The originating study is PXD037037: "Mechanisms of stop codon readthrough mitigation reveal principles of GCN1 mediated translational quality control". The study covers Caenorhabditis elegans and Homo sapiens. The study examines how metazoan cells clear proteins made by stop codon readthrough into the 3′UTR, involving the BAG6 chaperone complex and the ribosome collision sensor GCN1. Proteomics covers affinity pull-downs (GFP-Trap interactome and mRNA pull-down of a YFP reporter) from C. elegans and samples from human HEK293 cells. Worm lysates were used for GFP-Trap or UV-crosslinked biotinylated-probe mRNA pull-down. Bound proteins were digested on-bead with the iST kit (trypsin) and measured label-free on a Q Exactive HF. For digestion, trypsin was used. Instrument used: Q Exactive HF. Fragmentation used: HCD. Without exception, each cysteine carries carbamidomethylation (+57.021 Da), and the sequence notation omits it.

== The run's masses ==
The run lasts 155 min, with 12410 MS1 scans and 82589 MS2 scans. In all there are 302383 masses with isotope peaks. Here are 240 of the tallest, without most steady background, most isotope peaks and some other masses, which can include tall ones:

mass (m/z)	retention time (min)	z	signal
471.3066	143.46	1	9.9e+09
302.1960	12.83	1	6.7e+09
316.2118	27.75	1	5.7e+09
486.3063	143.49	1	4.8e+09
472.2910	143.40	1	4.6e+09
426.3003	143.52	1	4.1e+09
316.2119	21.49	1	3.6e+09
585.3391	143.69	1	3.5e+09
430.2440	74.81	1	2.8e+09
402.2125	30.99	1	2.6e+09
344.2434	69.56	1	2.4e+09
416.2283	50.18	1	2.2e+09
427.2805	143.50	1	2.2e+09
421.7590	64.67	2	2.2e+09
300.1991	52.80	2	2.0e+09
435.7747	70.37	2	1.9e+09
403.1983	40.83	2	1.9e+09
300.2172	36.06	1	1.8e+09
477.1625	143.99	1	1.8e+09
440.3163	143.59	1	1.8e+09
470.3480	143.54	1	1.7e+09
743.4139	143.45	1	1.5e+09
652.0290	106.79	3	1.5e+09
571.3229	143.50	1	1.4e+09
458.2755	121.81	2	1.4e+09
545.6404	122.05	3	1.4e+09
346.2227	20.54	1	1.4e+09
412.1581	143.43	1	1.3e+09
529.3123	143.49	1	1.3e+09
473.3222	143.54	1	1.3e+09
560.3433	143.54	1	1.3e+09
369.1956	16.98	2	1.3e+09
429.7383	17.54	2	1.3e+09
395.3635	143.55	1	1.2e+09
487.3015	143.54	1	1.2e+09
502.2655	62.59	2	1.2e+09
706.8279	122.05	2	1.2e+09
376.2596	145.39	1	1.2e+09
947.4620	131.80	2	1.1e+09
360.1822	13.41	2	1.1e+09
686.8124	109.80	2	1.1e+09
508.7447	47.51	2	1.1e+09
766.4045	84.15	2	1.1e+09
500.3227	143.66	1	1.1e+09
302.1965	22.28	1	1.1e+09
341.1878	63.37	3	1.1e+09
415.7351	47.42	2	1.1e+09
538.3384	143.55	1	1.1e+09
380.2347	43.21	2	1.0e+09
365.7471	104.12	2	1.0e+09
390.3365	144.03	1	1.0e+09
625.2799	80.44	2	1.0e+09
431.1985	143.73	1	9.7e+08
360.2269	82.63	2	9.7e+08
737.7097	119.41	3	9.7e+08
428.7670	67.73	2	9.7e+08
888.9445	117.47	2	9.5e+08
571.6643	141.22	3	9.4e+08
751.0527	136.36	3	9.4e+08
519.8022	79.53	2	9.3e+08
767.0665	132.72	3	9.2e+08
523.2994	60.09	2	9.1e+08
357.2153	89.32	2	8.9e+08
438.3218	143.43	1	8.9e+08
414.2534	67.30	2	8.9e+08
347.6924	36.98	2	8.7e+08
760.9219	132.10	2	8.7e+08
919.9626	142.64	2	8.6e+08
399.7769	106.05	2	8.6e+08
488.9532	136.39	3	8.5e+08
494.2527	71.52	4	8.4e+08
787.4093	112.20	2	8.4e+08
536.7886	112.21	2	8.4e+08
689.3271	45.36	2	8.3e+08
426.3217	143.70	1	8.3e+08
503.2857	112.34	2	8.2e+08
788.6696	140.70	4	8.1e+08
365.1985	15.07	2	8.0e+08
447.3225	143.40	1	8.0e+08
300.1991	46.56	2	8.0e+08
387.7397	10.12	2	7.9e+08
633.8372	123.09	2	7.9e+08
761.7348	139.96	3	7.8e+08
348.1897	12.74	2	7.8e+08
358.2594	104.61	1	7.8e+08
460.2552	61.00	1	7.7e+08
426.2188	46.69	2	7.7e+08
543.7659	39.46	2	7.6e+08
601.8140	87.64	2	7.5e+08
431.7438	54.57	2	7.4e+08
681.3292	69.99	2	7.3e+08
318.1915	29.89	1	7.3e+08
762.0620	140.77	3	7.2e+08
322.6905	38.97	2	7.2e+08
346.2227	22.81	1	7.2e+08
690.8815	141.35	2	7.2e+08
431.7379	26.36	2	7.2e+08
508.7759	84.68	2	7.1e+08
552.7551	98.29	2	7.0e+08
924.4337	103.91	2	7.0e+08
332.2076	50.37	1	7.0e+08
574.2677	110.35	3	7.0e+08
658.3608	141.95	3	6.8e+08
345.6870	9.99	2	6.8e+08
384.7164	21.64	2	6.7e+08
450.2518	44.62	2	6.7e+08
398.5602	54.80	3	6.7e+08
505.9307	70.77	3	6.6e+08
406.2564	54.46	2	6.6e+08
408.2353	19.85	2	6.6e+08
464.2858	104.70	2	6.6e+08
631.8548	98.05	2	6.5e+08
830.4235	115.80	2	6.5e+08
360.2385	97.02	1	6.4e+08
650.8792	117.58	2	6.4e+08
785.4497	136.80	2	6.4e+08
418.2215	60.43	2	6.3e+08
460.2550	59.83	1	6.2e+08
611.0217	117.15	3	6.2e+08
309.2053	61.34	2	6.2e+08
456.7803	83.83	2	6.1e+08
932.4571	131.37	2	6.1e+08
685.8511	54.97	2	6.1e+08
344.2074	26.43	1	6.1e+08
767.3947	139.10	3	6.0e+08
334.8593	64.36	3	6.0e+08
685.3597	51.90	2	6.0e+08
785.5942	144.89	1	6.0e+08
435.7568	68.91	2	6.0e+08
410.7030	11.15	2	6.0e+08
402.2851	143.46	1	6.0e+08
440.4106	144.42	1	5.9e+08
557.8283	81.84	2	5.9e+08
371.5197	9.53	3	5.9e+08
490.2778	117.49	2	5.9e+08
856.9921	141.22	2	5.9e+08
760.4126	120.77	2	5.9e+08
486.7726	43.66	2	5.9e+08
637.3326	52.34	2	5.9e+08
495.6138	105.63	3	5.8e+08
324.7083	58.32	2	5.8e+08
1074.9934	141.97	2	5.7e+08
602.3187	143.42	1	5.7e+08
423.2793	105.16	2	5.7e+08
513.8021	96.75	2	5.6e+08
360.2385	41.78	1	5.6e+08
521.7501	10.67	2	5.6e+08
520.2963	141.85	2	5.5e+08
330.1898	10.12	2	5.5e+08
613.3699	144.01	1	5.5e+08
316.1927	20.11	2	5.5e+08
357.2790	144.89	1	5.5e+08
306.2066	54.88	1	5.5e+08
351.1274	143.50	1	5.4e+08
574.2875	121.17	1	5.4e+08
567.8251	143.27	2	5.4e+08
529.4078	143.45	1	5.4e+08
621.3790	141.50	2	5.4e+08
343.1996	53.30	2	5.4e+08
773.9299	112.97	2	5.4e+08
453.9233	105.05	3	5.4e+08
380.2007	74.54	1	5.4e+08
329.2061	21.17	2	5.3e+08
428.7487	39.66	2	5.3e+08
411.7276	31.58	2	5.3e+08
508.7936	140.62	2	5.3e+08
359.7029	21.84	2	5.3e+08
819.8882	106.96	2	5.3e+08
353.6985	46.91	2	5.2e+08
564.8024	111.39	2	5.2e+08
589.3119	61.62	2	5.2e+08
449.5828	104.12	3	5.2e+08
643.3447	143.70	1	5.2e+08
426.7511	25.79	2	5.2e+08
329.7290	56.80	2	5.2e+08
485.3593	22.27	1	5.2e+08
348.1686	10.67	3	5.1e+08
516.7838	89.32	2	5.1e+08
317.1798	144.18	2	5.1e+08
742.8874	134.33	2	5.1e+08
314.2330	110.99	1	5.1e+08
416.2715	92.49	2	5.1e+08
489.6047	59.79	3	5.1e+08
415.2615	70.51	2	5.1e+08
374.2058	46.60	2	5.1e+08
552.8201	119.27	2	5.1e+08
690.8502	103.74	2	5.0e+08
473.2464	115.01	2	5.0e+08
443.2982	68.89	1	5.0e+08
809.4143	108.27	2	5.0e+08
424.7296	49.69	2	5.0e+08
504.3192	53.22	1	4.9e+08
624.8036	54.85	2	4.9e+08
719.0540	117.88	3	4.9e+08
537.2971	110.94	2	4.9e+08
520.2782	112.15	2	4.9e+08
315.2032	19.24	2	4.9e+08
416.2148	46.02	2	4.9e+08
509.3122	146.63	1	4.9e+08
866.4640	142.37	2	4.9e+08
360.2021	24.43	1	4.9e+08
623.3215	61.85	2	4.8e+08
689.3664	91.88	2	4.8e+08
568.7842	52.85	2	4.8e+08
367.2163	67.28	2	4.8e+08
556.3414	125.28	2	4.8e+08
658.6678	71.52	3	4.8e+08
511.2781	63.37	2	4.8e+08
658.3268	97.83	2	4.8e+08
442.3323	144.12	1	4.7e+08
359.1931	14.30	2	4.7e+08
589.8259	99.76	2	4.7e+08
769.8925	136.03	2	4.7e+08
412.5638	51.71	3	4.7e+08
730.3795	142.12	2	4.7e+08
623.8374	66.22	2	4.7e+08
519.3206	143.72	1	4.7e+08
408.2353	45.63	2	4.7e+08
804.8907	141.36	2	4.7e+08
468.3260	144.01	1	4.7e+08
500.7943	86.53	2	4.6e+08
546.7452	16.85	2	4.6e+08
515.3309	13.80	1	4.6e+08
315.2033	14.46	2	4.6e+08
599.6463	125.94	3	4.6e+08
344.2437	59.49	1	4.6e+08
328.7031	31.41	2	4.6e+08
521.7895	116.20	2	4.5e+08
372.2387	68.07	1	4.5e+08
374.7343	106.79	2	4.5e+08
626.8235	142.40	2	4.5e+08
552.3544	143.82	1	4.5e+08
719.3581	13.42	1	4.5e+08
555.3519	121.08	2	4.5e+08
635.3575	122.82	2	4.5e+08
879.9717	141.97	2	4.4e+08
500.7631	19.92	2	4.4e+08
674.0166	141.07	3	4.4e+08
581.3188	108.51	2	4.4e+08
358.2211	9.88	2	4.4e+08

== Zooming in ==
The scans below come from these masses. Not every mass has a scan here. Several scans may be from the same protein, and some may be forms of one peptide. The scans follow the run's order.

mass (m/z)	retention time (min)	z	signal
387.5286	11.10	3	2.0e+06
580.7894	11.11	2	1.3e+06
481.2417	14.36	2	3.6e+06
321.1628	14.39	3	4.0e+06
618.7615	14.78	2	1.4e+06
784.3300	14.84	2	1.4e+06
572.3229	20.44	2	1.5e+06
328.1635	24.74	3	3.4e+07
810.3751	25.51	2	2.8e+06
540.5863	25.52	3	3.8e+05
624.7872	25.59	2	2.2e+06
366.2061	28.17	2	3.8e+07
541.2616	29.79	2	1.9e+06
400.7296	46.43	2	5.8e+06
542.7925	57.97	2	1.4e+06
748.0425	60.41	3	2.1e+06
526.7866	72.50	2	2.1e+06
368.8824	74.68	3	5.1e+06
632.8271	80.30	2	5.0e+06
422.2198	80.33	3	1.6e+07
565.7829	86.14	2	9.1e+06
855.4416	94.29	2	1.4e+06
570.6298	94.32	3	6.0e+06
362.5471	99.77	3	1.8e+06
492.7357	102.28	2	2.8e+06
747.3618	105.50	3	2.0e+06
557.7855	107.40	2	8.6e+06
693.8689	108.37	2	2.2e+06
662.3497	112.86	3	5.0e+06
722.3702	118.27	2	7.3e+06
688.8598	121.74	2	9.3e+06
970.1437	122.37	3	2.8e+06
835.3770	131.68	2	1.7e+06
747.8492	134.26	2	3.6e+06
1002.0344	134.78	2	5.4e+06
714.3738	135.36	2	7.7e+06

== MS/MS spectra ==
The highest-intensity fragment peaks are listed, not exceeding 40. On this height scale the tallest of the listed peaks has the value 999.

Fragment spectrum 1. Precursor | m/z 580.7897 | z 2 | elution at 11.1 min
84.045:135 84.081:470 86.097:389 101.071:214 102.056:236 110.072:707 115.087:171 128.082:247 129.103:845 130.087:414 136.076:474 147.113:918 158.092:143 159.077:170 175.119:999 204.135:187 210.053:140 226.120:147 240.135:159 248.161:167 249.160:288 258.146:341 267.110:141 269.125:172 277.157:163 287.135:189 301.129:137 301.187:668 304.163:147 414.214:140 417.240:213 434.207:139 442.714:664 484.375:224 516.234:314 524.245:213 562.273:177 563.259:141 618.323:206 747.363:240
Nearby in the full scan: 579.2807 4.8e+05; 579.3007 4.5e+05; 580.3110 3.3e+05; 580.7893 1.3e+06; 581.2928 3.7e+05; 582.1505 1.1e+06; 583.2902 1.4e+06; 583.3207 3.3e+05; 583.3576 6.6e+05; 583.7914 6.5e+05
Marked peaks:
  147.113 y1 +K
  618.323 y6
  747.363 y7 +E
  442.714 y8 2+ +H
  524.245 y9 2+ +Y
  277.157 b2 +IY
  414.214 b3 +H
  129.103 y1-H2O
  130.087 y1-NH3
  258.146 y2-NH3
  434.207 y8-NH3 2+
  249.160 a2
  267.110 int. HE
  301.129 int. YH
  84.045 imm. E-H2O
  84.081 imm. K-NH3
  86.097 imm. L/I
  101.071 imm. Q
  102.056 imm. E
  110.072 imm. H
  136.076 imm. Y
Best match: IYHETNGAQK (almost certain)

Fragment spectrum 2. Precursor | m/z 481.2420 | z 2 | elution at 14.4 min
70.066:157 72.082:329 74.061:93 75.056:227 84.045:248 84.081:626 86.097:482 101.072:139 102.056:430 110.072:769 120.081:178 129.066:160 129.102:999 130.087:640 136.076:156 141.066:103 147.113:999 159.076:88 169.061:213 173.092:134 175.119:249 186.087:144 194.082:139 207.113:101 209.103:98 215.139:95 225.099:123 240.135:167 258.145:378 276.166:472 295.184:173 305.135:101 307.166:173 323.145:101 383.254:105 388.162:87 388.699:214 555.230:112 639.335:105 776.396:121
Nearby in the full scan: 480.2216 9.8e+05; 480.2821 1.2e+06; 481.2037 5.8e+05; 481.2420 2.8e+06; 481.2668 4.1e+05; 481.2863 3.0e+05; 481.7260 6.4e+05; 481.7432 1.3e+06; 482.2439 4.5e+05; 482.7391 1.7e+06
Marked peaks:
  147.113 y1 +K
  639.335 y5
  776.396 y6 +H
  388.699 y6 2+
  186.087 b2 +GQ
  323.145 b3 +H
  129.102 y1-H2O
  130.087 y1-NH3
  258.145 y2-H2O
  169.061 b2-NH3
  305.135 b3-H2O
  555.230 b5-H2O
  225.099 int. HS
  388.162 int. HSY
  84.045 imm. E-H2O
  84.081 imm. K-NH3
  86.097 imm. L/I
  101.072 imm. Q
  102.056 imm. E
  110.072 imm. H
  136.076 imm. Y
Best match: GQHSYIEK (highly likely)

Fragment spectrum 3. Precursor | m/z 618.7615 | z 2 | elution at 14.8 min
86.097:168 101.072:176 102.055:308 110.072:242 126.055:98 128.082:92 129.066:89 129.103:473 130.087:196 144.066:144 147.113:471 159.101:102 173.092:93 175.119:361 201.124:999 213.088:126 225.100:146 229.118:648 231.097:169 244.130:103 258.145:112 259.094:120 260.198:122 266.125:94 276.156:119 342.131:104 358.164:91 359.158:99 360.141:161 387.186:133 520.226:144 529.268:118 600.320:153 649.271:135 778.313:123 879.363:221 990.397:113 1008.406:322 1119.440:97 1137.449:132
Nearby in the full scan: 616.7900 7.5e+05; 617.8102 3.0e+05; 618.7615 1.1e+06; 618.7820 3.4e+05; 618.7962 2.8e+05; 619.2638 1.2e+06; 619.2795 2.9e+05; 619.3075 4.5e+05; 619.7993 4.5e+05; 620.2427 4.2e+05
Marked peaks:
  147.113 y1 +K
  276.156 y2 +E
  520.226 y4 +DE
  649.271 y5 +E
  778.313 y6 +E
  879.363 y7 +T
  1008.406 y8 +E
  1137.449 y9 +E
  229.118 b2 +VE
  358.164 b3 +E
  129.103 y1-H2O
  130.087 y1-NH3
  258.145 y2-H2O
  387.186 y3-H2O
  990.397 y8-H2O
  1119.440 y9-H2O
  201.124 a2
  213.088 int. ET-H2O
  231.097 int. ET
  259.094 int. EE
  342.131 int. EET-H2O
  360.141 int. EET
  102.055 imm. E
Best match: VEETEEDEEK (almost certain)

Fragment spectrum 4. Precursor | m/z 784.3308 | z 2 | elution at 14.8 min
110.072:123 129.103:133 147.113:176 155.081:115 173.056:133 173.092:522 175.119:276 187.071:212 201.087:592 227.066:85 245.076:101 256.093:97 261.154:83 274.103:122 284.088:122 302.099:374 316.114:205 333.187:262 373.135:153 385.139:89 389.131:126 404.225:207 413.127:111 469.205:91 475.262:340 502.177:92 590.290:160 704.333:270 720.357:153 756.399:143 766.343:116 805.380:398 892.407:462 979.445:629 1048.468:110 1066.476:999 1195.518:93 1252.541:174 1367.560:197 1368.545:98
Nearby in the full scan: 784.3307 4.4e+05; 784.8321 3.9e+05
Marked peaks:
  175.119 y1 +R
  333.187 y3 +GT
  404.225 y4 +A
  475.262 y5 +A
  590.290 y6 +D
  704.333 y7 +N
  805.380 y8 +T
  892.407 y9 +S
  979.445 y10 +S
  1066.476 y11 +S
  1195.518 y12 +E
  1252.541 y13 +G
  1367.560 y14 +D
  201.087 b2 +AE
  316.114 b3 +D
  373.135 b4 +G
  502.177 b5 +E
  1048.468 y11-H2O
  173.092 a2
  173.056 int. DG
  187.071 int. GE
  227.066 int. ED-H2O
  245.076 int. ED
  256.093 int. GES-H2O
  274.103 int. GES
  284.088 int. EDG-H2O
  302.099 int. EDG
  389.131 int. DGES
Best match: AEDGESSSTNDAAGTR (almost certain)

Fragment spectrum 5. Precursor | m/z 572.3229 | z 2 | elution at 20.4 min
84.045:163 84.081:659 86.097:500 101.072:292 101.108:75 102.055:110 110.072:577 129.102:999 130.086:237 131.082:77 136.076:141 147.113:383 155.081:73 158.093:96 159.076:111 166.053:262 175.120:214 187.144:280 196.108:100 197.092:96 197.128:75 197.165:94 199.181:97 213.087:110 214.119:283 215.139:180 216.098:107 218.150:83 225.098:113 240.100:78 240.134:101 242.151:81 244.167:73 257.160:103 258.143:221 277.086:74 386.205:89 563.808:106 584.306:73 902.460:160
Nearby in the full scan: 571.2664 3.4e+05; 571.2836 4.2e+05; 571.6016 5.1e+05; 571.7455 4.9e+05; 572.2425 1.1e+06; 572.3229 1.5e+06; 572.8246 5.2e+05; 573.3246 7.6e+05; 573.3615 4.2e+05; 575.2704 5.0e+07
Marked peaks:
  147.113 y1 +K
  902.460 y7
  129.102 y1-H2O
  130.086 y1-NH3
  257.160 y2-H2O
  258.143 y2-NH3
  386.205 y3-H2O
  101.108 a1
  563.808 p-NH3 2+
  84.045 imm. E-H2O
  84.081 imm. K-NH3
  86.097 imm. L/I
  101.072 imm. Q
  102.055 imm. E
Best match: KIEQQIEQK (more likely than not); else ALANKELEQK (less likely)
The fragments do not clearly separate these candidates.

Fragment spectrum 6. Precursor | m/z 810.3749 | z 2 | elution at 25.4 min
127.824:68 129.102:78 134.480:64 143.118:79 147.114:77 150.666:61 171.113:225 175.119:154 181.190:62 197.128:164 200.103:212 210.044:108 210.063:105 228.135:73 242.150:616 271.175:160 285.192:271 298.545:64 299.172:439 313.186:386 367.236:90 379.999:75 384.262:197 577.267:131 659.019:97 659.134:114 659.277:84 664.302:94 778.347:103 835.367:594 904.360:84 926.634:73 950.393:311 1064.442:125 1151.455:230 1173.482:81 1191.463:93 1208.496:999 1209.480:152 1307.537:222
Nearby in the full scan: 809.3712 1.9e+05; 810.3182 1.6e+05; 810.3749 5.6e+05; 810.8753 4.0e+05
Marked peaks:
  175.119 y1 +R
  577.267 y5
  664.302 y6 +S
  778.347 y7 +N
  835.367 y8 +G
  950.393 y9 +N(deam)
  1064.442 y10 +N
  1151.455 y11 +S
  1208.496 y12 +G
  171.113 b2 +IG
  242.150 b3 +A
  313.186 b4 +A
  1191.463 y12-NH3
  143.118 a2
  285.192 a4
  200.103 int. GAA
  228.135 int. AVG
  299.172 int. GAAV
Best match: IGAAVGSNN(deam)GNSSSNNR (almost certain)

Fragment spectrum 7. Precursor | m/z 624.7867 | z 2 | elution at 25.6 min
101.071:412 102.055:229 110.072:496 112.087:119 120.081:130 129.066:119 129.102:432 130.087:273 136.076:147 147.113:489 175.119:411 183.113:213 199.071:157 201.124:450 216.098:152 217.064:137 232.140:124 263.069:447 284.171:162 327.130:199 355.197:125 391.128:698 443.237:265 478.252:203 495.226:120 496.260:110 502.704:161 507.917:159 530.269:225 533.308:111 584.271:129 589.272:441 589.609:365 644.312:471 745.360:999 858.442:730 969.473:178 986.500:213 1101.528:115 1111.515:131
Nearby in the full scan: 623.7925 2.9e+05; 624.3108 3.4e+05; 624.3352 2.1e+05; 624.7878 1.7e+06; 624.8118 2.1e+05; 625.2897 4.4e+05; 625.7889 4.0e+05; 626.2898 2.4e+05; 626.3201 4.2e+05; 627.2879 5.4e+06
Marked peaks:
  175.119 y1 +R
  443.237 y5
  530.269 y6 +S
  644.312 y7 +N
  745.360 y8 +T
  858.442 y9 +L
  986.500 y10 +Q
  1101.528 y11 +D
  263.069 b2 +M(ox)D
  391.128 b3 +Q
  969.473 y10-NH3
  199.071 b2-CH4SO
  327.130 b3-CH4SO
  216.098 int. TN
  101.071 imm. Q
  112.087 imm. R-NH3
Best match: M(ox)DQLTNSGGGPR (almost certain)

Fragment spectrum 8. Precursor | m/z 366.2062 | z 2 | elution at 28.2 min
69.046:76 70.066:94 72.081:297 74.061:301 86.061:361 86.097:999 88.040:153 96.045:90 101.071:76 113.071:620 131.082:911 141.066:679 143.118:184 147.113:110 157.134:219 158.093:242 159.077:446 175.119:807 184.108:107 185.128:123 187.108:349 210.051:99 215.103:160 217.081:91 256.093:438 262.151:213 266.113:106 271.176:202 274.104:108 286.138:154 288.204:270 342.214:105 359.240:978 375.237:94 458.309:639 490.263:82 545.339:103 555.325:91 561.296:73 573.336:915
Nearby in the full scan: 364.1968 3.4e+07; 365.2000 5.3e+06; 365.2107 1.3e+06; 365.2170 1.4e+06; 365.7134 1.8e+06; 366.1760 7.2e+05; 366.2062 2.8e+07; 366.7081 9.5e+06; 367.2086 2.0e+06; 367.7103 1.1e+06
Marked peaks: none
Best match: not identified

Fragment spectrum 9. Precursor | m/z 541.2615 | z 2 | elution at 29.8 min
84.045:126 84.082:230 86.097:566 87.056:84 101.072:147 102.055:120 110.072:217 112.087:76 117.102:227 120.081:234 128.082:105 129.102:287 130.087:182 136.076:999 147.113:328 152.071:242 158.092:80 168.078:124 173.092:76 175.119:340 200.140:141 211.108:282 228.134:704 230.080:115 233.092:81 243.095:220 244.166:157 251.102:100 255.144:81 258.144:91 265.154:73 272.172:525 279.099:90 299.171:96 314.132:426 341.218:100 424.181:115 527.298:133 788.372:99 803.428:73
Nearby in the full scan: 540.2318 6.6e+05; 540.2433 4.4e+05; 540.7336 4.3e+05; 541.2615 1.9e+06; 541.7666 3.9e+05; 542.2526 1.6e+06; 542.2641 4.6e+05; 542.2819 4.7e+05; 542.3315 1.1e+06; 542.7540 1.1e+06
Marked peaks:
  147.113 y1 +K
  803.428 y7
  279.099 b2 +YD
  129.102 y1-H2O
  130.087 y1-NH3
  258.144 y2-H2O
  788.372 b7-H2O
  251.102 a2
  84.045 imm. E-H2O
  84.082 imm. K-NH3
  86.097 imm. L/I
  87.056 imm. N
  101.072 imm. Q
  102.055 imm. E
  136.076 imm. Y
Best match: YDNLQTAEK (less likely)

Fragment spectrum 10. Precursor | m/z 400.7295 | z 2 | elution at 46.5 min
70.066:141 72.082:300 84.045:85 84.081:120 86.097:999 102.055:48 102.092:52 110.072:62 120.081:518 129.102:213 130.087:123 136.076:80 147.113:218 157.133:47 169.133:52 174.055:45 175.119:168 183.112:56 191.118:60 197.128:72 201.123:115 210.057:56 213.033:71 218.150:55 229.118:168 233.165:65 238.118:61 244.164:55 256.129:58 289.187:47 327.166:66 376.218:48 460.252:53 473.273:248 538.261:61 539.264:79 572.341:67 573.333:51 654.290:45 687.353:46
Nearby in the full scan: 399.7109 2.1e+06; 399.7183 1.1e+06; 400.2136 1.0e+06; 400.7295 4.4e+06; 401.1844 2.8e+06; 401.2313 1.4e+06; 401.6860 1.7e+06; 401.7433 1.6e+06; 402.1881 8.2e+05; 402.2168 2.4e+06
Marked peaks:
  147.113 y1 +K
  218.150 y2 +A
  289.187 y3 +A
  376.218 y4 +S
  473.273 y5 +P
  572.341 y6 +V
  229.118 b2 +LD
  129.102 y1-H2O
  130.087 y1-NH3
  201.123 a2
  169.133 int. VP-CO
  197.128 int. VP
  238.118 int. PSA-H2O
  256.129 int. PSA
  327.166 int. PSAA
  70.066 imm. P
  72.082 imm. V
  84.081 imm. K-NH3
  86.097 imm. L/I
Best match: LDVPSAAK (almost certain)

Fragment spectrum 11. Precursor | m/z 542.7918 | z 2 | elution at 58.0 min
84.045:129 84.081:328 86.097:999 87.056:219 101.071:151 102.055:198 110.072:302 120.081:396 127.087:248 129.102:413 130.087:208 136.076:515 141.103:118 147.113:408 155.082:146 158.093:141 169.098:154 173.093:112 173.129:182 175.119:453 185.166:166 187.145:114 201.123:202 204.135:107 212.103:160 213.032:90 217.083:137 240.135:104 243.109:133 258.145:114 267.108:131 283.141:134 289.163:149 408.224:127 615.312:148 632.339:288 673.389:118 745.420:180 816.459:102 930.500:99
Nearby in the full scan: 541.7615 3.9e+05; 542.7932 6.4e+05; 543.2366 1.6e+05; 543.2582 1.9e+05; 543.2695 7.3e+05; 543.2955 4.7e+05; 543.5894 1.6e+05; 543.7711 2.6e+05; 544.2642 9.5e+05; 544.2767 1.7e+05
Marked peaks:
  175.119 y1 +R
  289.163 y2 +N
  632.339 y5 +TLE
  745.420 y6 +L
  816.459 y7 +A
  930.500 y8 +N
  155.082 b2 +GP
  158.093 y1-NH3
  615.312 y5-NH3
  127.087 a2
  283.141 int. PNA
  84.045 imm. E-H2O
  86.097 imm. L/I
  87.056 imm. N
  102.055 imm. E
Best match: GPNALTLENR (almost certain)

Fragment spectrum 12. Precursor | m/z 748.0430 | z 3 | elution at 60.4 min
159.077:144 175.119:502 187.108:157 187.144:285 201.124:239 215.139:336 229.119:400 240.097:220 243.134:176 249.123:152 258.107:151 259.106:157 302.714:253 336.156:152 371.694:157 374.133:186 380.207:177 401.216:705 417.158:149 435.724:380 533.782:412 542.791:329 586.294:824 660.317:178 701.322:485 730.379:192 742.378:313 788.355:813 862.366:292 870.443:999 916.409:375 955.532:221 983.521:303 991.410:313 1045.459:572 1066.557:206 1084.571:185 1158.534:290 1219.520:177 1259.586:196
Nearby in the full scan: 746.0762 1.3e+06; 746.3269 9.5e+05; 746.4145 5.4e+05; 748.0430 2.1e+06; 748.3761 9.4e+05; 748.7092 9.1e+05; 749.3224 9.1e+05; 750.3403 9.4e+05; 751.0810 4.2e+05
Marked peaks:
  175.119 y1 +R
  401.216 y3 +PE
  586.294 y5 +GQ
  701.322 y6 +N(deam)
  788.355 y7 +S
  916.409 y8 +Q
  1045.459 y9 +E
  1158.534 y10 +L
  1259.586 y11 +T
  742.378 b7
  371.694 b7 2+
  870.443 b8 +Q
  435.724 b8 2+
  983.521 b9 +I
  1084.571 b10 +T
  542.791 b10 2+
  1066.557 b10-H2O
  533.782 b10-H2O 2+
  955.532 a9
  187.144 int. IT-CO
  215.139 int. IT
  240.097 int. QE-H2O
  243.134 int. LE
  258.107 int. QE
Best match: IRQESGAQITLEQSN(deam)GQPER (almost certain)

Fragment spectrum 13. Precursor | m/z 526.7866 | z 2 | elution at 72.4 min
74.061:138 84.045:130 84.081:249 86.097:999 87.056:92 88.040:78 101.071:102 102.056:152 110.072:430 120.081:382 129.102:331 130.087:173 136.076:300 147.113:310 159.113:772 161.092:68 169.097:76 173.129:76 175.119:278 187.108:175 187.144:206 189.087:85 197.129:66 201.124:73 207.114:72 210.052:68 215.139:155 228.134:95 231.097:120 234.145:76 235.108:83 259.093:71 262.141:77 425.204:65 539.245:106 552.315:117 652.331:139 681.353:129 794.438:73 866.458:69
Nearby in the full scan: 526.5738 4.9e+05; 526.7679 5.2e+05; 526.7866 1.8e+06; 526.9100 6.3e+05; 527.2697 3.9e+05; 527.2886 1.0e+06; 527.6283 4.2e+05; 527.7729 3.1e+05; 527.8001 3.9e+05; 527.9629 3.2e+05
Marked peaks:
  147.113 y1 +K
  262.141 y2 +D
  425.204 y3 +Y
  539.245 y4 +N
  652.331 y5 +I
  866.458 y7 +TI
  187.108 b2 +SV
  129.102 y1-H2O
  130.087 y1-NH3
  169.097 b2-H2O
  159.113 a2
  173.129 int. VT-CO
  187.144 int. TI-CO
  197.129 int. TI-H2O
  201.124 int. VT
  215.139 int. TI
  228.134 int. IN
  74.061 imm. T
  84.081 imm. K-NH3
  86.097 imm. L/I
  87.056 imm. N
  88.040 imm. D
  136.076 imm. Y
Best match: SVTIINYDK (almost certain)

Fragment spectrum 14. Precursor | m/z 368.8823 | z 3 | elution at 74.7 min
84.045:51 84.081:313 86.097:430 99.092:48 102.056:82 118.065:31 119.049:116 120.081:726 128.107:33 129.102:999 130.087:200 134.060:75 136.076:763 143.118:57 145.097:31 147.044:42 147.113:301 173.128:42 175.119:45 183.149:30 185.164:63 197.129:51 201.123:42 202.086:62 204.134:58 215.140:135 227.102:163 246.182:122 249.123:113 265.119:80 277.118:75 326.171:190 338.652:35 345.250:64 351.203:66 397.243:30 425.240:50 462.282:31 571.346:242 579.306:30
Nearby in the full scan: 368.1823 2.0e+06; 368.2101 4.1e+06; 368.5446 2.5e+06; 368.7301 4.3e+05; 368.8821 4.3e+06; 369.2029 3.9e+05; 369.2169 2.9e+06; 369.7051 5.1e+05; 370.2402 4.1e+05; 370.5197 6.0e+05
Marked peaks: none
Best match: not identified

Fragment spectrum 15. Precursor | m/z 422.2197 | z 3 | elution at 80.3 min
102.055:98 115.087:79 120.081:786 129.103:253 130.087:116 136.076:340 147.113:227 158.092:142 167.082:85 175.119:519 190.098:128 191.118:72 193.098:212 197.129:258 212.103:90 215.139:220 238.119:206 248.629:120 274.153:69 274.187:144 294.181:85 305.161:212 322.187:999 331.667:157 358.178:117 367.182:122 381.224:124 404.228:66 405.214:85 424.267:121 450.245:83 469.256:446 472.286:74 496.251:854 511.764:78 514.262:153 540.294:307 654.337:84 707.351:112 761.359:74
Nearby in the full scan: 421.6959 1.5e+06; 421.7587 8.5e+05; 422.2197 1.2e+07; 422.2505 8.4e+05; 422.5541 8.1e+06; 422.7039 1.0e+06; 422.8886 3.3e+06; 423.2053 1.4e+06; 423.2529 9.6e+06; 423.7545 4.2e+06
Marked peaks:
  175.119 y1 +R
  322.187 y2 +F
  469.256 y3 +F
  540.294 y4 +A
  654.337 y5 +N
  511.764 y8 2+ +RDP
  514.262 b4
  158.092 y1-NH3
  305.161 y2-NH3
  381.224 b3-H2O
  191.118 b3-H2O 2+
  496.251 b4-H2O
  248.629 b4-H2O 2+
  707.351 b6-H2O
  102.055 a1
  215.139 a2
  212.103 int. PN
  120.081 imm. F
Best match: EIRDPNAFFR (almost certain)

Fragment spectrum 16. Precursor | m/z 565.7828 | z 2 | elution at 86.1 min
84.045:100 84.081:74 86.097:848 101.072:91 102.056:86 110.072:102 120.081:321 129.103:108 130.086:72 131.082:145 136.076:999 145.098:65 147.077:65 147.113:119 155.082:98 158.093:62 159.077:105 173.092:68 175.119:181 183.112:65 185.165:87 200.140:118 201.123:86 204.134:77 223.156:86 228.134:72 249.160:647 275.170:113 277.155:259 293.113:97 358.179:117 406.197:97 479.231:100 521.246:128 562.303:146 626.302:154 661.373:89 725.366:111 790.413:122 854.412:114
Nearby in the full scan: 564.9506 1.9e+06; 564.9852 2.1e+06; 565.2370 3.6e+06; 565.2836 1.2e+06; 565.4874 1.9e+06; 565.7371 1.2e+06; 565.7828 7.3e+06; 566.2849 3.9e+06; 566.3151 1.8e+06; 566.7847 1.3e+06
Marked peaks:
  147.113 y1 +K
  204.134 y2 +G
  275.170 y3 +A
  479.231 y5 +GM(ox)
  626.302 y6 +F
  725.366 y7 +V
  854.412 y8 +E
  277.155 b2 +LY
  406.197 b3 +E
  129.103 y1-H2O
  130.086 y1-NH3
  562.303 y6-CH4SO
  790.413 y8-CH4SO
  249.160 a2
  293.113 int. YE
  84.045 imm. E-H2O
  84.081 imm. K-NH3
  86.097 imm. L/I
  102.056 imm. E
  120.081 imm. F
  136.076 imm. Y
Best match: LYEVFGM(ox)AGK (almost certain)

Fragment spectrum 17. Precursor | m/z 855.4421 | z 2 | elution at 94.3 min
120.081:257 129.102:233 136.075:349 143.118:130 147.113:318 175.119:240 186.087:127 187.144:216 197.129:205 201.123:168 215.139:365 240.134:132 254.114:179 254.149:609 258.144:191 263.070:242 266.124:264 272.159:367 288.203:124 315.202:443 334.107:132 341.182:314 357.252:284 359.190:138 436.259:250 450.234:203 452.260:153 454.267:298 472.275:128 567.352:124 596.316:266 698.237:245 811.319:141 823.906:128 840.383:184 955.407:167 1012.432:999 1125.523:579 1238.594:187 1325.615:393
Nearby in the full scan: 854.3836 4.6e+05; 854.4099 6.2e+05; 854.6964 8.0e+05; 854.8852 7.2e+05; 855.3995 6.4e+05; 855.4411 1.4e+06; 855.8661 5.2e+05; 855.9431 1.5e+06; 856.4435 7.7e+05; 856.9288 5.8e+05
Marked peaks:
  147.113 y1 +K
  315.202 y3 +PA
  452.260 y4 +H
  596.316 y6 +GS
  840.383 y8 +ED
  955.407 y9 +D
  1012.432 y10 +G
  1125.523 y11 +I
  1238.594 y12 +I
  1325.615 y13 +S
  215.139 b2 +LT
  272.159 b3 +G
  472.275 b5 +LS
  129.102 y1-H2O
  201.123 y2-NH3
  197.129 b2-H2O
  254.149 b3-H2O
  454.267 b5-H2O
  567.352 b6-H2O
  187.144 a2
  240.134 int. GLS-H2O
  258.144 int. GLS
  359.190 int. TGLS
Best match: LTGLSIIGDEDGSHPAK (almost certain)

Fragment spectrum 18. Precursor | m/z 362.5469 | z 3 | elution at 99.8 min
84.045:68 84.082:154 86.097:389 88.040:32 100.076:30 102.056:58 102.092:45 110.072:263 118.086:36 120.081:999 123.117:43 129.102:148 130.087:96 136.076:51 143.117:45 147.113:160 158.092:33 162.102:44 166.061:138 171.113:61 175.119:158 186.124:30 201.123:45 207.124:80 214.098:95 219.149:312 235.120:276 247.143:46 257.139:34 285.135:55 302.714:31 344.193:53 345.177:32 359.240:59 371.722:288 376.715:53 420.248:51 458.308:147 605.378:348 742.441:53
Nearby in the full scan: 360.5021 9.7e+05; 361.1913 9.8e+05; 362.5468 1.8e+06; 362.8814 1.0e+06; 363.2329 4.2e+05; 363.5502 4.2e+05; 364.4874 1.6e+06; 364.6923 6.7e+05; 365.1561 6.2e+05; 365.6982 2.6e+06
Marked peaks:
  175.119 y1 +R
  359.240 y3 +AL
  458.308 y4 +V
  605.378 y5 +F
  742.441 y6 +H
  371.722 y6 2+
  420.248 y7 2+ +P
  247.143 b2 +FV
  344.193 b3 +P
  158.092 y1-NH3
  219.149 a2
  143.117 int. VA-CO
  171.113 int. VA
  207.124 int. PH-CO
  235.120 int. PH
  257.139 int. HF-CO
  285.135 int. HF
  86.097 imm. L/I
  110.072 imm. H
  120.081 imm. F
Best match: FVPHFVALR (almost certain)

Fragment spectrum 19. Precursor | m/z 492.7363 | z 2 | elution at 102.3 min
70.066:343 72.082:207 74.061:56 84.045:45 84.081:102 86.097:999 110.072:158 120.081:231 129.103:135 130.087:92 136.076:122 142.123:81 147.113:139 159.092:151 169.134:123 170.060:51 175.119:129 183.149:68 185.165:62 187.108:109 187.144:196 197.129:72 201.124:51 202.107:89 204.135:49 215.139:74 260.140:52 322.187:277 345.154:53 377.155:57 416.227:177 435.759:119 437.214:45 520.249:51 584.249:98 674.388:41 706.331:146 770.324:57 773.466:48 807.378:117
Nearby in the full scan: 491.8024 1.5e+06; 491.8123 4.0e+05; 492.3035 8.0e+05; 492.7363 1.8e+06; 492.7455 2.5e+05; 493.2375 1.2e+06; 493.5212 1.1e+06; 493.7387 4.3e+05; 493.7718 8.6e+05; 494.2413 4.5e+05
Marked peaks:
  175.119 y1 +R
  322.187 y2 +F
  437.214 y3 +D
  584.249 y4 +M(ox)
  770.324 y5 +W
  215.139 b2 +IT
  520.249 y4-CH4SO
  706.331 y5-CH4SO
  377.155 y5-NH3 2+
  807.378 y6-CH4SO
  197.129 b2-H2O
  187.144 a2
  74.061 imm. T
  86.097 imm. L/I
  120.081 imm. F
  159.092 imm. W
Best match: ITWM(ox)DFR (almost certain)

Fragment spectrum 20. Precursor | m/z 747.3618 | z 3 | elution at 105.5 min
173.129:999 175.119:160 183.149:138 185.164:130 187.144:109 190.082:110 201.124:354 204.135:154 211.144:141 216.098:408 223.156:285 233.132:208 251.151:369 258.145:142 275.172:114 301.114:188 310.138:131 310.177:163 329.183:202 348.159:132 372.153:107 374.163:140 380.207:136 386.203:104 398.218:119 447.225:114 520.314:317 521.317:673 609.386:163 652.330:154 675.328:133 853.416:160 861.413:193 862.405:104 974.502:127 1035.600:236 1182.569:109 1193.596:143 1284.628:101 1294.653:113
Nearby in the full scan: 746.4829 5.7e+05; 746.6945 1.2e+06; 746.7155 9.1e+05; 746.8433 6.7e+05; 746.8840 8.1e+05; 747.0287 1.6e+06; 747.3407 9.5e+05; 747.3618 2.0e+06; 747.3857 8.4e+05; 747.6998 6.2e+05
Marked peaks:
  275.172 y2 +QK
  652.330 y5 +TFE
  1182.569 y11
  201.124 b2 +SI
  348.159 b3 +M(ox)
  258.145 y2-NH3
  386.203 y3-H2O
  173.129 a2
Best match: SIM(ox)IDEIHTGTADSVTFEQK as its M+2 isotope (highly likely)

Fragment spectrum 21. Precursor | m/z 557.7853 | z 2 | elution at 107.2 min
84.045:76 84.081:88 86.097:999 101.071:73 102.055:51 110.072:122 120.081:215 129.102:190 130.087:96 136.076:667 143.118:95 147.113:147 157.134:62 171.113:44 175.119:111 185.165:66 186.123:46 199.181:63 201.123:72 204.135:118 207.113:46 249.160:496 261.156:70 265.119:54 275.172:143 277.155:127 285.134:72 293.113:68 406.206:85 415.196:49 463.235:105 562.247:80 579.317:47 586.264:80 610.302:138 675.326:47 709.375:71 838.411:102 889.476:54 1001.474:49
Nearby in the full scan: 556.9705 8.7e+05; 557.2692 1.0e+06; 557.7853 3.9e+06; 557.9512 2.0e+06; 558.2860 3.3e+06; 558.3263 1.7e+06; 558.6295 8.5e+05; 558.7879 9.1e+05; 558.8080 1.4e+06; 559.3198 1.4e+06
Compared with scan 16, this peptide measures about 15.99 Da lighter. Shared peaks include that scan's b2, y1, y2 and y3. Shifted by that mass: that scan's y5 to 463.235, y6 to 610.302, y7 to 709.375, y8 to 838.411.
Marked peaks:
  147.113 y1 +K
  204.135 y2 +G
  275.172 y3 +A
  406.206 y4 +M
  463.235 y5 +G
  610.302 y6 +F
  709.375 y7 +V
  838.411 y8 +E
  1001.474 y9 +Y
  277.155 b2 +LY
  129.102 y1-H2O
  130.087 y1-NH3
  186.123 y2-H2O
  249.160 a2
  265.119 int. YE-CO
  293.113 int. YE
  84.045 imm. E-H2O
  84.081 imm. K-NH3
  86.097 imm. L/I
  102.055 imm. E
  120.081 imm. F
  136.076 imm. Y
Best match: LYEVFGMAGK (almost certain)

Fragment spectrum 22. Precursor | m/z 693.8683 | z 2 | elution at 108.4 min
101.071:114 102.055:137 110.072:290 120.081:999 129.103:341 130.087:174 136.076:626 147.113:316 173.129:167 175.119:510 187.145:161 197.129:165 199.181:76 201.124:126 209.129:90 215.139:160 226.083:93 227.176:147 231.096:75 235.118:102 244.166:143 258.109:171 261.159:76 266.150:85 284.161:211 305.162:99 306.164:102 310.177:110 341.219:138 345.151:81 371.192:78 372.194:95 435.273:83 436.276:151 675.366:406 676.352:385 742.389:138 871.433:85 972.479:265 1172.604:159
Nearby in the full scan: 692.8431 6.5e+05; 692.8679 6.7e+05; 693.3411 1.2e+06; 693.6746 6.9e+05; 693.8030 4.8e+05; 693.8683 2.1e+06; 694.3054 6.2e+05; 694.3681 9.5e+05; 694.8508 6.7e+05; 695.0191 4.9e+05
Marked peaks:
  175.119 y1 +R
  742.389 y5
  871.433 y6 +E
  972.479 y7 +T
  1172.604 y9 +SI
  215.139 b2 +LT
  197.129 b2-H2O
  284.161 b3-H2O
  187.145 a2
  101.071 imm. Q
  102.055 imm. E
  136.076 imm. Y
Best match: LTSITEYYLQR (almost certain)

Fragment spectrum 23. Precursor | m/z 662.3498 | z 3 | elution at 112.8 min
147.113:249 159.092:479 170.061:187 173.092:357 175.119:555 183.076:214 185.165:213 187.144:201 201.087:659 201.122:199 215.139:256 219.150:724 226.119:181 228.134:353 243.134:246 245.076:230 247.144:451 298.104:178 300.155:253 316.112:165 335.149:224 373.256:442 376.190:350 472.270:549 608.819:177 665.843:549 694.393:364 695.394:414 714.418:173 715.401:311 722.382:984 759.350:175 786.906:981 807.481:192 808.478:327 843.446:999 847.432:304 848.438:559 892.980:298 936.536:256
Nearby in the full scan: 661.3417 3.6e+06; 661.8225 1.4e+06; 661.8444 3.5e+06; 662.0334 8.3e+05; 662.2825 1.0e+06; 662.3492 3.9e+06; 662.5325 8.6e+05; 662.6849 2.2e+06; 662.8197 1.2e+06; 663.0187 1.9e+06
Marked peaks:
  175.119 y1 +R
  373.256 y3 +VV
  472.270 y8 2+
  608.819 y11 2+ +ASD
  665.843 y12 2+ +N
  722.382 y13 2+ +L
  786.906 y14 2+ +E
  843.446 y15 2+ +L
  892.980 y16 2+ +V
  201.087 b2 +EA
  300.155 b3 +V
  183.076 b2-H2O
  847.432 b16-H2O 2+
  173.092 a2
  215.139 int. LE-CO
  228.134 int. LN
  243.134 int. LE
  245.076 int. DE
Best match: EAVLELNASDERGIDVVR (almost certain)

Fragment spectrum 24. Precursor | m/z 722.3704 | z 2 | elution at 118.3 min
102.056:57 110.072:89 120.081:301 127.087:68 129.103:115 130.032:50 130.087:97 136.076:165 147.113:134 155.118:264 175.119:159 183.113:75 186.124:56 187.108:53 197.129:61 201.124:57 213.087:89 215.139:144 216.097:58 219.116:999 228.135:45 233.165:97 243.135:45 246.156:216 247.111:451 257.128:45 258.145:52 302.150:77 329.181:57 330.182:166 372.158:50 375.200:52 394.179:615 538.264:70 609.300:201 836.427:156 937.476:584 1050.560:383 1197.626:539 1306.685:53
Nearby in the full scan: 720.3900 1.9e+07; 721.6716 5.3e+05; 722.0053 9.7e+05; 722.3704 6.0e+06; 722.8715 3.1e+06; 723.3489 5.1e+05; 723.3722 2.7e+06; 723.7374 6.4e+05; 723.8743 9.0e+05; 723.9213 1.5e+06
Marked peaks:
  175.119 y1 +R
  246.156 y2 +A
  375.200 y3 +E
  538.264 y4 +Y
  609.300 y5 +A
  836.427 y7 +NI
  937.476 y8 +T
  1050.560 y9 +I
  1197.626 y10 +F
  247.111 b2 +M(ox)V
  394.179 b3 +F
  183.113 b2-CH4SO
  330.182 b3-CH4SO
  219.116 a2
  197.129 int. IT-H2O
  215.139 int. IT
  216.097 int. TN
  228.135 int. NI
  329.181 int. ITN
  102.056 imm. E
  120.081 imm. F
  136.076 imm. Y
Best match: M(ox)VFITNIAYEAR (almost certain)

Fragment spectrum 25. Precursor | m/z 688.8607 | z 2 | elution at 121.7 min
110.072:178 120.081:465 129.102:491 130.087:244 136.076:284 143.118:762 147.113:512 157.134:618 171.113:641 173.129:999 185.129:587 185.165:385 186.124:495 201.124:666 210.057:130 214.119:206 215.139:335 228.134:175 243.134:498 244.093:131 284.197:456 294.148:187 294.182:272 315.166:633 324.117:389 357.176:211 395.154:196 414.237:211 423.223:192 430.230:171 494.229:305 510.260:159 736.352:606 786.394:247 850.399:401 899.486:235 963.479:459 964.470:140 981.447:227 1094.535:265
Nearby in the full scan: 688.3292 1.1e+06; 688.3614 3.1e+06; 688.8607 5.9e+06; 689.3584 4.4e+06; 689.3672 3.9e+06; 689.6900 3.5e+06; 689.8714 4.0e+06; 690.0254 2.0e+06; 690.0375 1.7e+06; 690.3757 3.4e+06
Marked peaks:
  147.113 y1 +K
  294.148 y2 +M(ox)
  494.229 y4 +AE
  736.352 y6 +EI
  850.399 y7 +N
  963.479 y8 +L
  201.124 b2 +SL
  315.166 b3 +N
  414.237 b4 +V
  129.102 y1-H2O
  130.087 y1-NH3
  430.230 y4-CH4SO
  786.394 y7-CH4SO
  899.486 y8-CH4SO
  173.129 a2
  357.176 int. LNE
Best match: SLNVLNEIAEM(ox)K (almost certain)

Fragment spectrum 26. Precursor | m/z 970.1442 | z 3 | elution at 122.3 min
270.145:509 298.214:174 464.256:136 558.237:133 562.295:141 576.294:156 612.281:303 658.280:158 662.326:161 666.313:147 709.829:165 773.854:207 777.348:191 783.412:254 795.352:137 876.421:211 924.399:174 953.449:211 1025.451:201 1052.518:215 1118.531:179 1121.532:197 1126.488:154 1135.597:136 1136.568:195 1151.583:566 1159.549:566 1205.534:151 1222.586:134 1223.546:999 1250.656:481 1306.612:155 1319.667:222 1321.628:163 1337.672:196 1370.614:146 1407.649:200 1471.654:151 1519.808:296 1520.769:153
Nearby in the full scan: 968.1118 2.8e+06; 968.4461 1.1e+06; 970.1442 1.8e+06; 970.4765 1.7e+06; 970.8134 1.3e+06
Marked peaks:
  464.256 y4
  666.313 y6 +SD
  795.352 y7 +E
  924.399 y8 +E
  1025.451 y9 +T
  1126.488 y10 +T
  1223.546 y11 +P
  612.281 y11 2+
  1370.614 y12 +F
  1471.654 y13 +T
  298.214 b3 +VVV
  783.412 b7
  1052.518 b10 +PDG
  1151.583 b11 +V
  576.294 b11 2+
  1250.656 b12 +V
  1337.672 b13 +S
  1222.586 b23 2+
  777.348 y7-H2O
  1159.549 y11-CH4SO
  1205.534 y11-H2O
  1306.612 y12-CH4SO
  1319.667 b13-H2O
  1519.808 b15-H2O
  1520.769 b15-NH3
  558.237 int. PTTEE
Best match: VVVYANHPDGVVSVTFPTTEESDM(ox)AVK as its M+1 isotope (almost certain)

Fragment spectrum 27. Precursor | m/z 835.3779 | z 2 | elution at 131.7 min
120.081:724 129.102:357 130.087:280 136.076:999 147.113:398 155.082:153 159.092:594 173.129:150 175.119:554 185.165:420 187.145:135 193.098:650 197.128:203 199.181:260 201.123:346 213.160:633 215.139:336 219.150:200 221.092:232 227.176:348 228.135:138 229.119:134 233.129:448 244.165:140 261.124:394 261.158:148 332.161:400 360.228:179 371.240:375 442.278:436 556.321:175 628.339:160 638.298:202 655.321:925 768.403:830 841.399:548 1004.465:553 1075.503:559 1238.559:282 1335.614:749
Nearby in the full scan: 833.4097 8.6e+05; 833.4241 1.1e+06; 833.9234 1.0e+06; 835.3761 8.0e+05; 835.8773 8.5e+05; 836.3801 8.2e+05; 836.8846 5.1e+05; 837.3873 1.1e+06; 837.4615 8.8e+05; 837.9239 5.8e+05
Marked peaks:
  175.119 y1 +R
  655.321 y5
  841.399 y6 +W
  1004.465 y7 +Y
  1075.503 y8 +A
  1238.559 y9 +Y
  1335.614 y10 +P
  221.092 b2 +GY
  638.298 y5-NH3
  193.098 a2
  233.129 int. PY-CO
  261.124 int. PY
  332.161 int. PYA
  136.076 imm. Y
  159.092 imm. W
Best match: GYNPYAYWPYYGR (almost certain)

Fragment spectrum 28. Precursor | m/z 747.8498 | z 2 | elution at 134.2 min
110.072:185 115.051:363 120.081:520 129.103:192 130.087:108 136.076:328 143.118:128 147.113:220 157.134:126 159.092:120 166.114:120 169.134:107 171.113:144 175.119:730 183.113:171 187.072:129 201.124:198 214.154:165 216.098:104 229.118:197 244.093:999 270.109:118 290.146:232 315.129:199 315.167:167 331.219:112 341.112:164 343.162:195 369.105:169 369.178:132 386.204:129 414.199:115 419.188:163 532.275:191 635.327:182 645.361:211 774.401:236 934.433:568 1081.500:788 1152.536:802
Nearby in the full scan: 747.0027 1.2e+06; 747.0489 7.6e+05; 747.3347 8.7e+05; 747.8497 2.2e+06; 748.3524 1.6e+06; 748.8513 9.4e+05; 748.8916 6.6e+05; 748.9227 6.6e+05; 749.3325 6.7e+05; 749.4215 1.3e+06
Marked peaks:
  175.119 y1 +R
  290.146 y2 +D
  419.188 y3 +E
  532.275 y4 +L
  645.361 y5 +L
  774.401 y6 +E
  934.433 y7 +C
  1081.500 y8 +F
  1152.536 y9 +A
  115.051 b2 +GG
  244.093 b3 +E
  343.162 b4 +V
  414.199 b5 +A
  216.098 a3
  315.167 a4
  386.204 a5
  143.118 int. VA-CO
  171.113 int. VA
  187.072 int. GE
  201.124 int. EV-CO
  229.118 int. EV
  120.081 imm. F
Best match: GGEVAFCELLEDR (almost certain)

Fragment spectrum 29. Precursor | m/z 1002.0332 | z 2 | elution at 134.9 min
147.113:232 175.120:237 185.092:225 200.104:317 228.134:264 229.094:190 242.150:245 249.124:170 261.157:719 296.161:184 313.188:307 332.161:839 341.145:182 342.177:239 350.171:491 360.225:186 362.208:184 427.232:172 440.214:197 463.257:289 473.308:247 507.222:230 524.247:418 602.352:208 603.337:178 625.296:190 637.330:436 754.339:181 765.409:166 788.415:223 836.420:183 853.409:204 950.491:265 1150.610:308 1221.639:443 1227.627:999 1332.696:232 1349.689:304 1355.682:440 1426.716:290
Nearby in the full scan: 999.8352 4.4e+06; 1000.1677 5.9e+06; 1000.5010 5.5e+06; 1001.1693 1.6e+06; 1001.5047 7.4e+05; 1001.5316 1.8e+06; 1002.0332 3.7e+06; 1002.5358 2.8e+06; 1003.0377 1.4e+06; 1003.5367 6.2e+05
Marked peaks:
  147.113 y1 +K
  261.157 y2 +N
  360.225 y3 +V
  473.308 y4 +L
  602.352 y5 +E
  765.409 y6 +Y
  950.491 y8 +NA
  1150.610 y10 +TV
  1221.639 y11 +A
  1349.689 y12 +Q
  200.104 b2 +QA
  313.188 b3 +L
  427.232 b4 +N
  1332.696 y12-NH3
  296.161 b3-NH3
  524.247 b5-NH3
  637.330 b6-NH3
  836.420 b8-NH3
  228.134 int. LN
  229.094 int. NN
  242.150 int. LQ
  342.177 int. LNN
Best match: QALNNLQATVNAYELVNK (almost certain)

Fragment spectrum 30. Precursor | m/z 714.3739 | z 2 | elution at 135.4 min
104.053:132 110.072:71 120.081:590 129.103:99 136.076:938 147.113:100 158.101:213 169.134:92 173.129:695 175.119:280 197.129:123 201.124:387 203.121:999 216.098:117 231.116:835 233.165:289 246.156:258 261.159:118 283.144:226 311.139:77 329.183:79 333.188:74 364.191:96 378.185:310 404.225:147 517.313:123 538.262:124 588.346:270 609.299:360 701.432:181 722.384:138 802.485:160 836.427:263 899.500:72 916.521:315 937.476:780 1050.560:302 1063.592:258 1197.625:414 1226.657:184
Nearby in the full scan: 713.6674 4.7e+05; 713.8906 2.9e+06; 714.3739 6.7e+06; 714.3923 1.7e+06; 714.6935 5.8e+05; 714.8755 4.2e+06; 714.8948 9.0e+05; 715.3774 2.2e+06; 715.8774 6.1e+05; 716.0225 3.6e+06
Compared with scan 24, the neutral mass is about 15.99 Da lighter. Recurring here: scan 24's y1, y2, y4, y5, y7, y8, y9 and y10. Shifted by that mass: scan 24's b2 to 231.116, b3 to 378.185.
Marked peaks:
  175.119 y1 +R
  246.156 y2 +A
  538.262 y4 +YE
  609.299 y5 +A
  722.384 y6 +I
  836.427 y7 +N
  937.476 y8 +T
  1050.560 y9 +I
  1197.625 y10 +F
  231.116 b2 +MV
  378.185 b3 +F
  203.121 a2
  216.098 int. TN
  233.165 int. FI-CO
  261.159 int. FI
  329.183 int. ITN
  104.053 imm. M
  120.081 imm. F
  136.076 imm. Y
Best match: MVFITNIAYEAR (almost certain)
Another precursor seems to contribute: SIYFNTLALAGTR [z=2] - b2 201.124, y3 333.188, y4 404.225, y5 517.313, y6 588.346, y7 701.432, y9 916.521, y10 1063.592, y11 1226.657

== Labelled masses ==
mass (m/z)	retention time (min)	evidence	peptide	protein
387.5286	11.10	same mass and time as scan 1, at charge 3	IYHETNGAQK	ccr-4
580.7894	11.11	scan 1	IYHETNGAQK	ccr-4
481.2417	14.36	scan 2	GQHSYIEK	K12H4.3
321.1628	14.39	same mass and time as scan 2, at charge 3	GQHSYIEK	K12H4.3
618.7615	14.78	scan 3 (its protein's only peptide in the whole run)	VEETEEDEEK	cus-2 (rests on one peptide)
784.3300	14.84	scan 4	AEDGESSSTNDAAGTR	cec-7
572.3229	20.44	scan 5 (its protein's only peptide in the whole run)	KIEQQIEQK (uncertain)	nhx-5, if the peptide is right (rests on one peptide)
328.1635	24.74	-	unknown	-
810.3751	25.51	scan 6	IGAAVGSNN(deam)GNSSSNNR	sup-46
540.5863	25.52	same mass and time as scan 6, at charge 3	IGAAVGSNN(deam)GNSSSNNR	sup-46
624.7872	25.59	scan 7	M(ox)DQLTNSGGGPR	nrde-3
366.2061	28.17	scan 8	unknown	-
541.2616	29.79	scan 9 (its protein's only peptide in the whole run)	YDNLQTAEK (only a guess)	ints-1, if the peptide is right (rests on one peptide)
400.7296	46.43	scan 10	LDVPSAAK	arx-3
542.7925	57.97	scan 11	GPNALTLENR	nrde-3
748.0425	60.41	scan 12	IRQESGAQITLEQSN(deam)GQPER	hrpk-1
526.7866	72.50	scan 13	SVTIINYDK	nrde-3
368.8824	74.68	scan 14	unknown	-
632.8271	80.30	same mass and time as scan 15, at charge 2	EIRDPNAFFR	sup-46
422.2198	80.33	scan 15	EIRDPNAFFR	sup-46
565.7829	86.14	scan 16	LYEVFGM(ox)AGK	sup-46
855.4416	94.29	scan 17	LTGLSIIGDEDGSHPAK	ZK353.9
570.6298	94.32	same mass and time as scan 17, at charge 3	LTGLSIIGDEDGSHPAK	ZK353.9
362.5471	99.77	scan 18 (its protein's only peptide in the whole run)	FVPHFVALR	T09A5.5 (rests on one peptide)
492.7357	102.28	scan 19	ITWM(ox)DFR	sup-46
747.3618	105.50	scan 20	SIM(ox)IDEIHTGTADSVTFEQK as its M+2 isotope	nrde-3
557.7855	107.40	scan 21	LYEVFGMAGK	sup-46
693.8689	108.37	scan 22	LTSITEYYLQR	nrde-3
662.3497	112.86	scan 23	EAVLELNASDERGIDVVR	rfc-2
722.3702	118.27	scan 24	M(ox)VFITNIAYEAR	sup-46
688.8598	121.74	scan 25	SLNVLNEIAEM(ox)K	K12H4.3
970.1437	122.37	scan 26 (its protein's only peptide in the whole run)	VVVYANHPDGVVSVTFPTTEESDM(ox)AVK as its M+1 isotope	cus-2 (rests on one peptide)
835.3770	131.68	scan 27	GYNPYAYWPYYGR	C48E7.1
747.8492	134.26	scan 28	GGEVAFCELLEDR	sup-46
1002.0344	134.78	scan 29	QALNNLQATVNAYELVNK	rfc-2
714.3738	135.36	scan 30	MVFITNIAYEAR	sup-46

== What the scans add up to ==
- Scans 2 and 25: 2 peptides of Ribosome biogenesis protein BRX1 homolog (K12H4.3, P34524). These scans cover residues 102-113 and 276-283 of its 352 residues.
- Scans 3 and 26: 2 peptides of 17S U2 SnRNP complex component HTATSF1 (cus-2, Q9BL57). These scans cover residues 351-377 and 402-411 of its 442 residues.
- Scans 6, 15, 16, 19, 21, 24, 28 and 30: 6 peptides of RRM domain-containing protein (sup-46, Q9XVS2). These scans cover residues 29-57, 69-81, 120-129 and 204-220 of its 454 residues.
- Scans 7, 11, 13, 20 and 22: 5 peptides of Nuclear RNAi defective-3 protein (nrde-3, Q21691). These scans cover residues 244-253, 341-352, 430-449, 457-467 and 608-616 of its 1057 residues.
- Scans 23 and 29: 2 peptides of Replication factor C subunit 2 (rfc-2, O44175). These scans cover residues 74-91 and 205-222 of its 334 residues.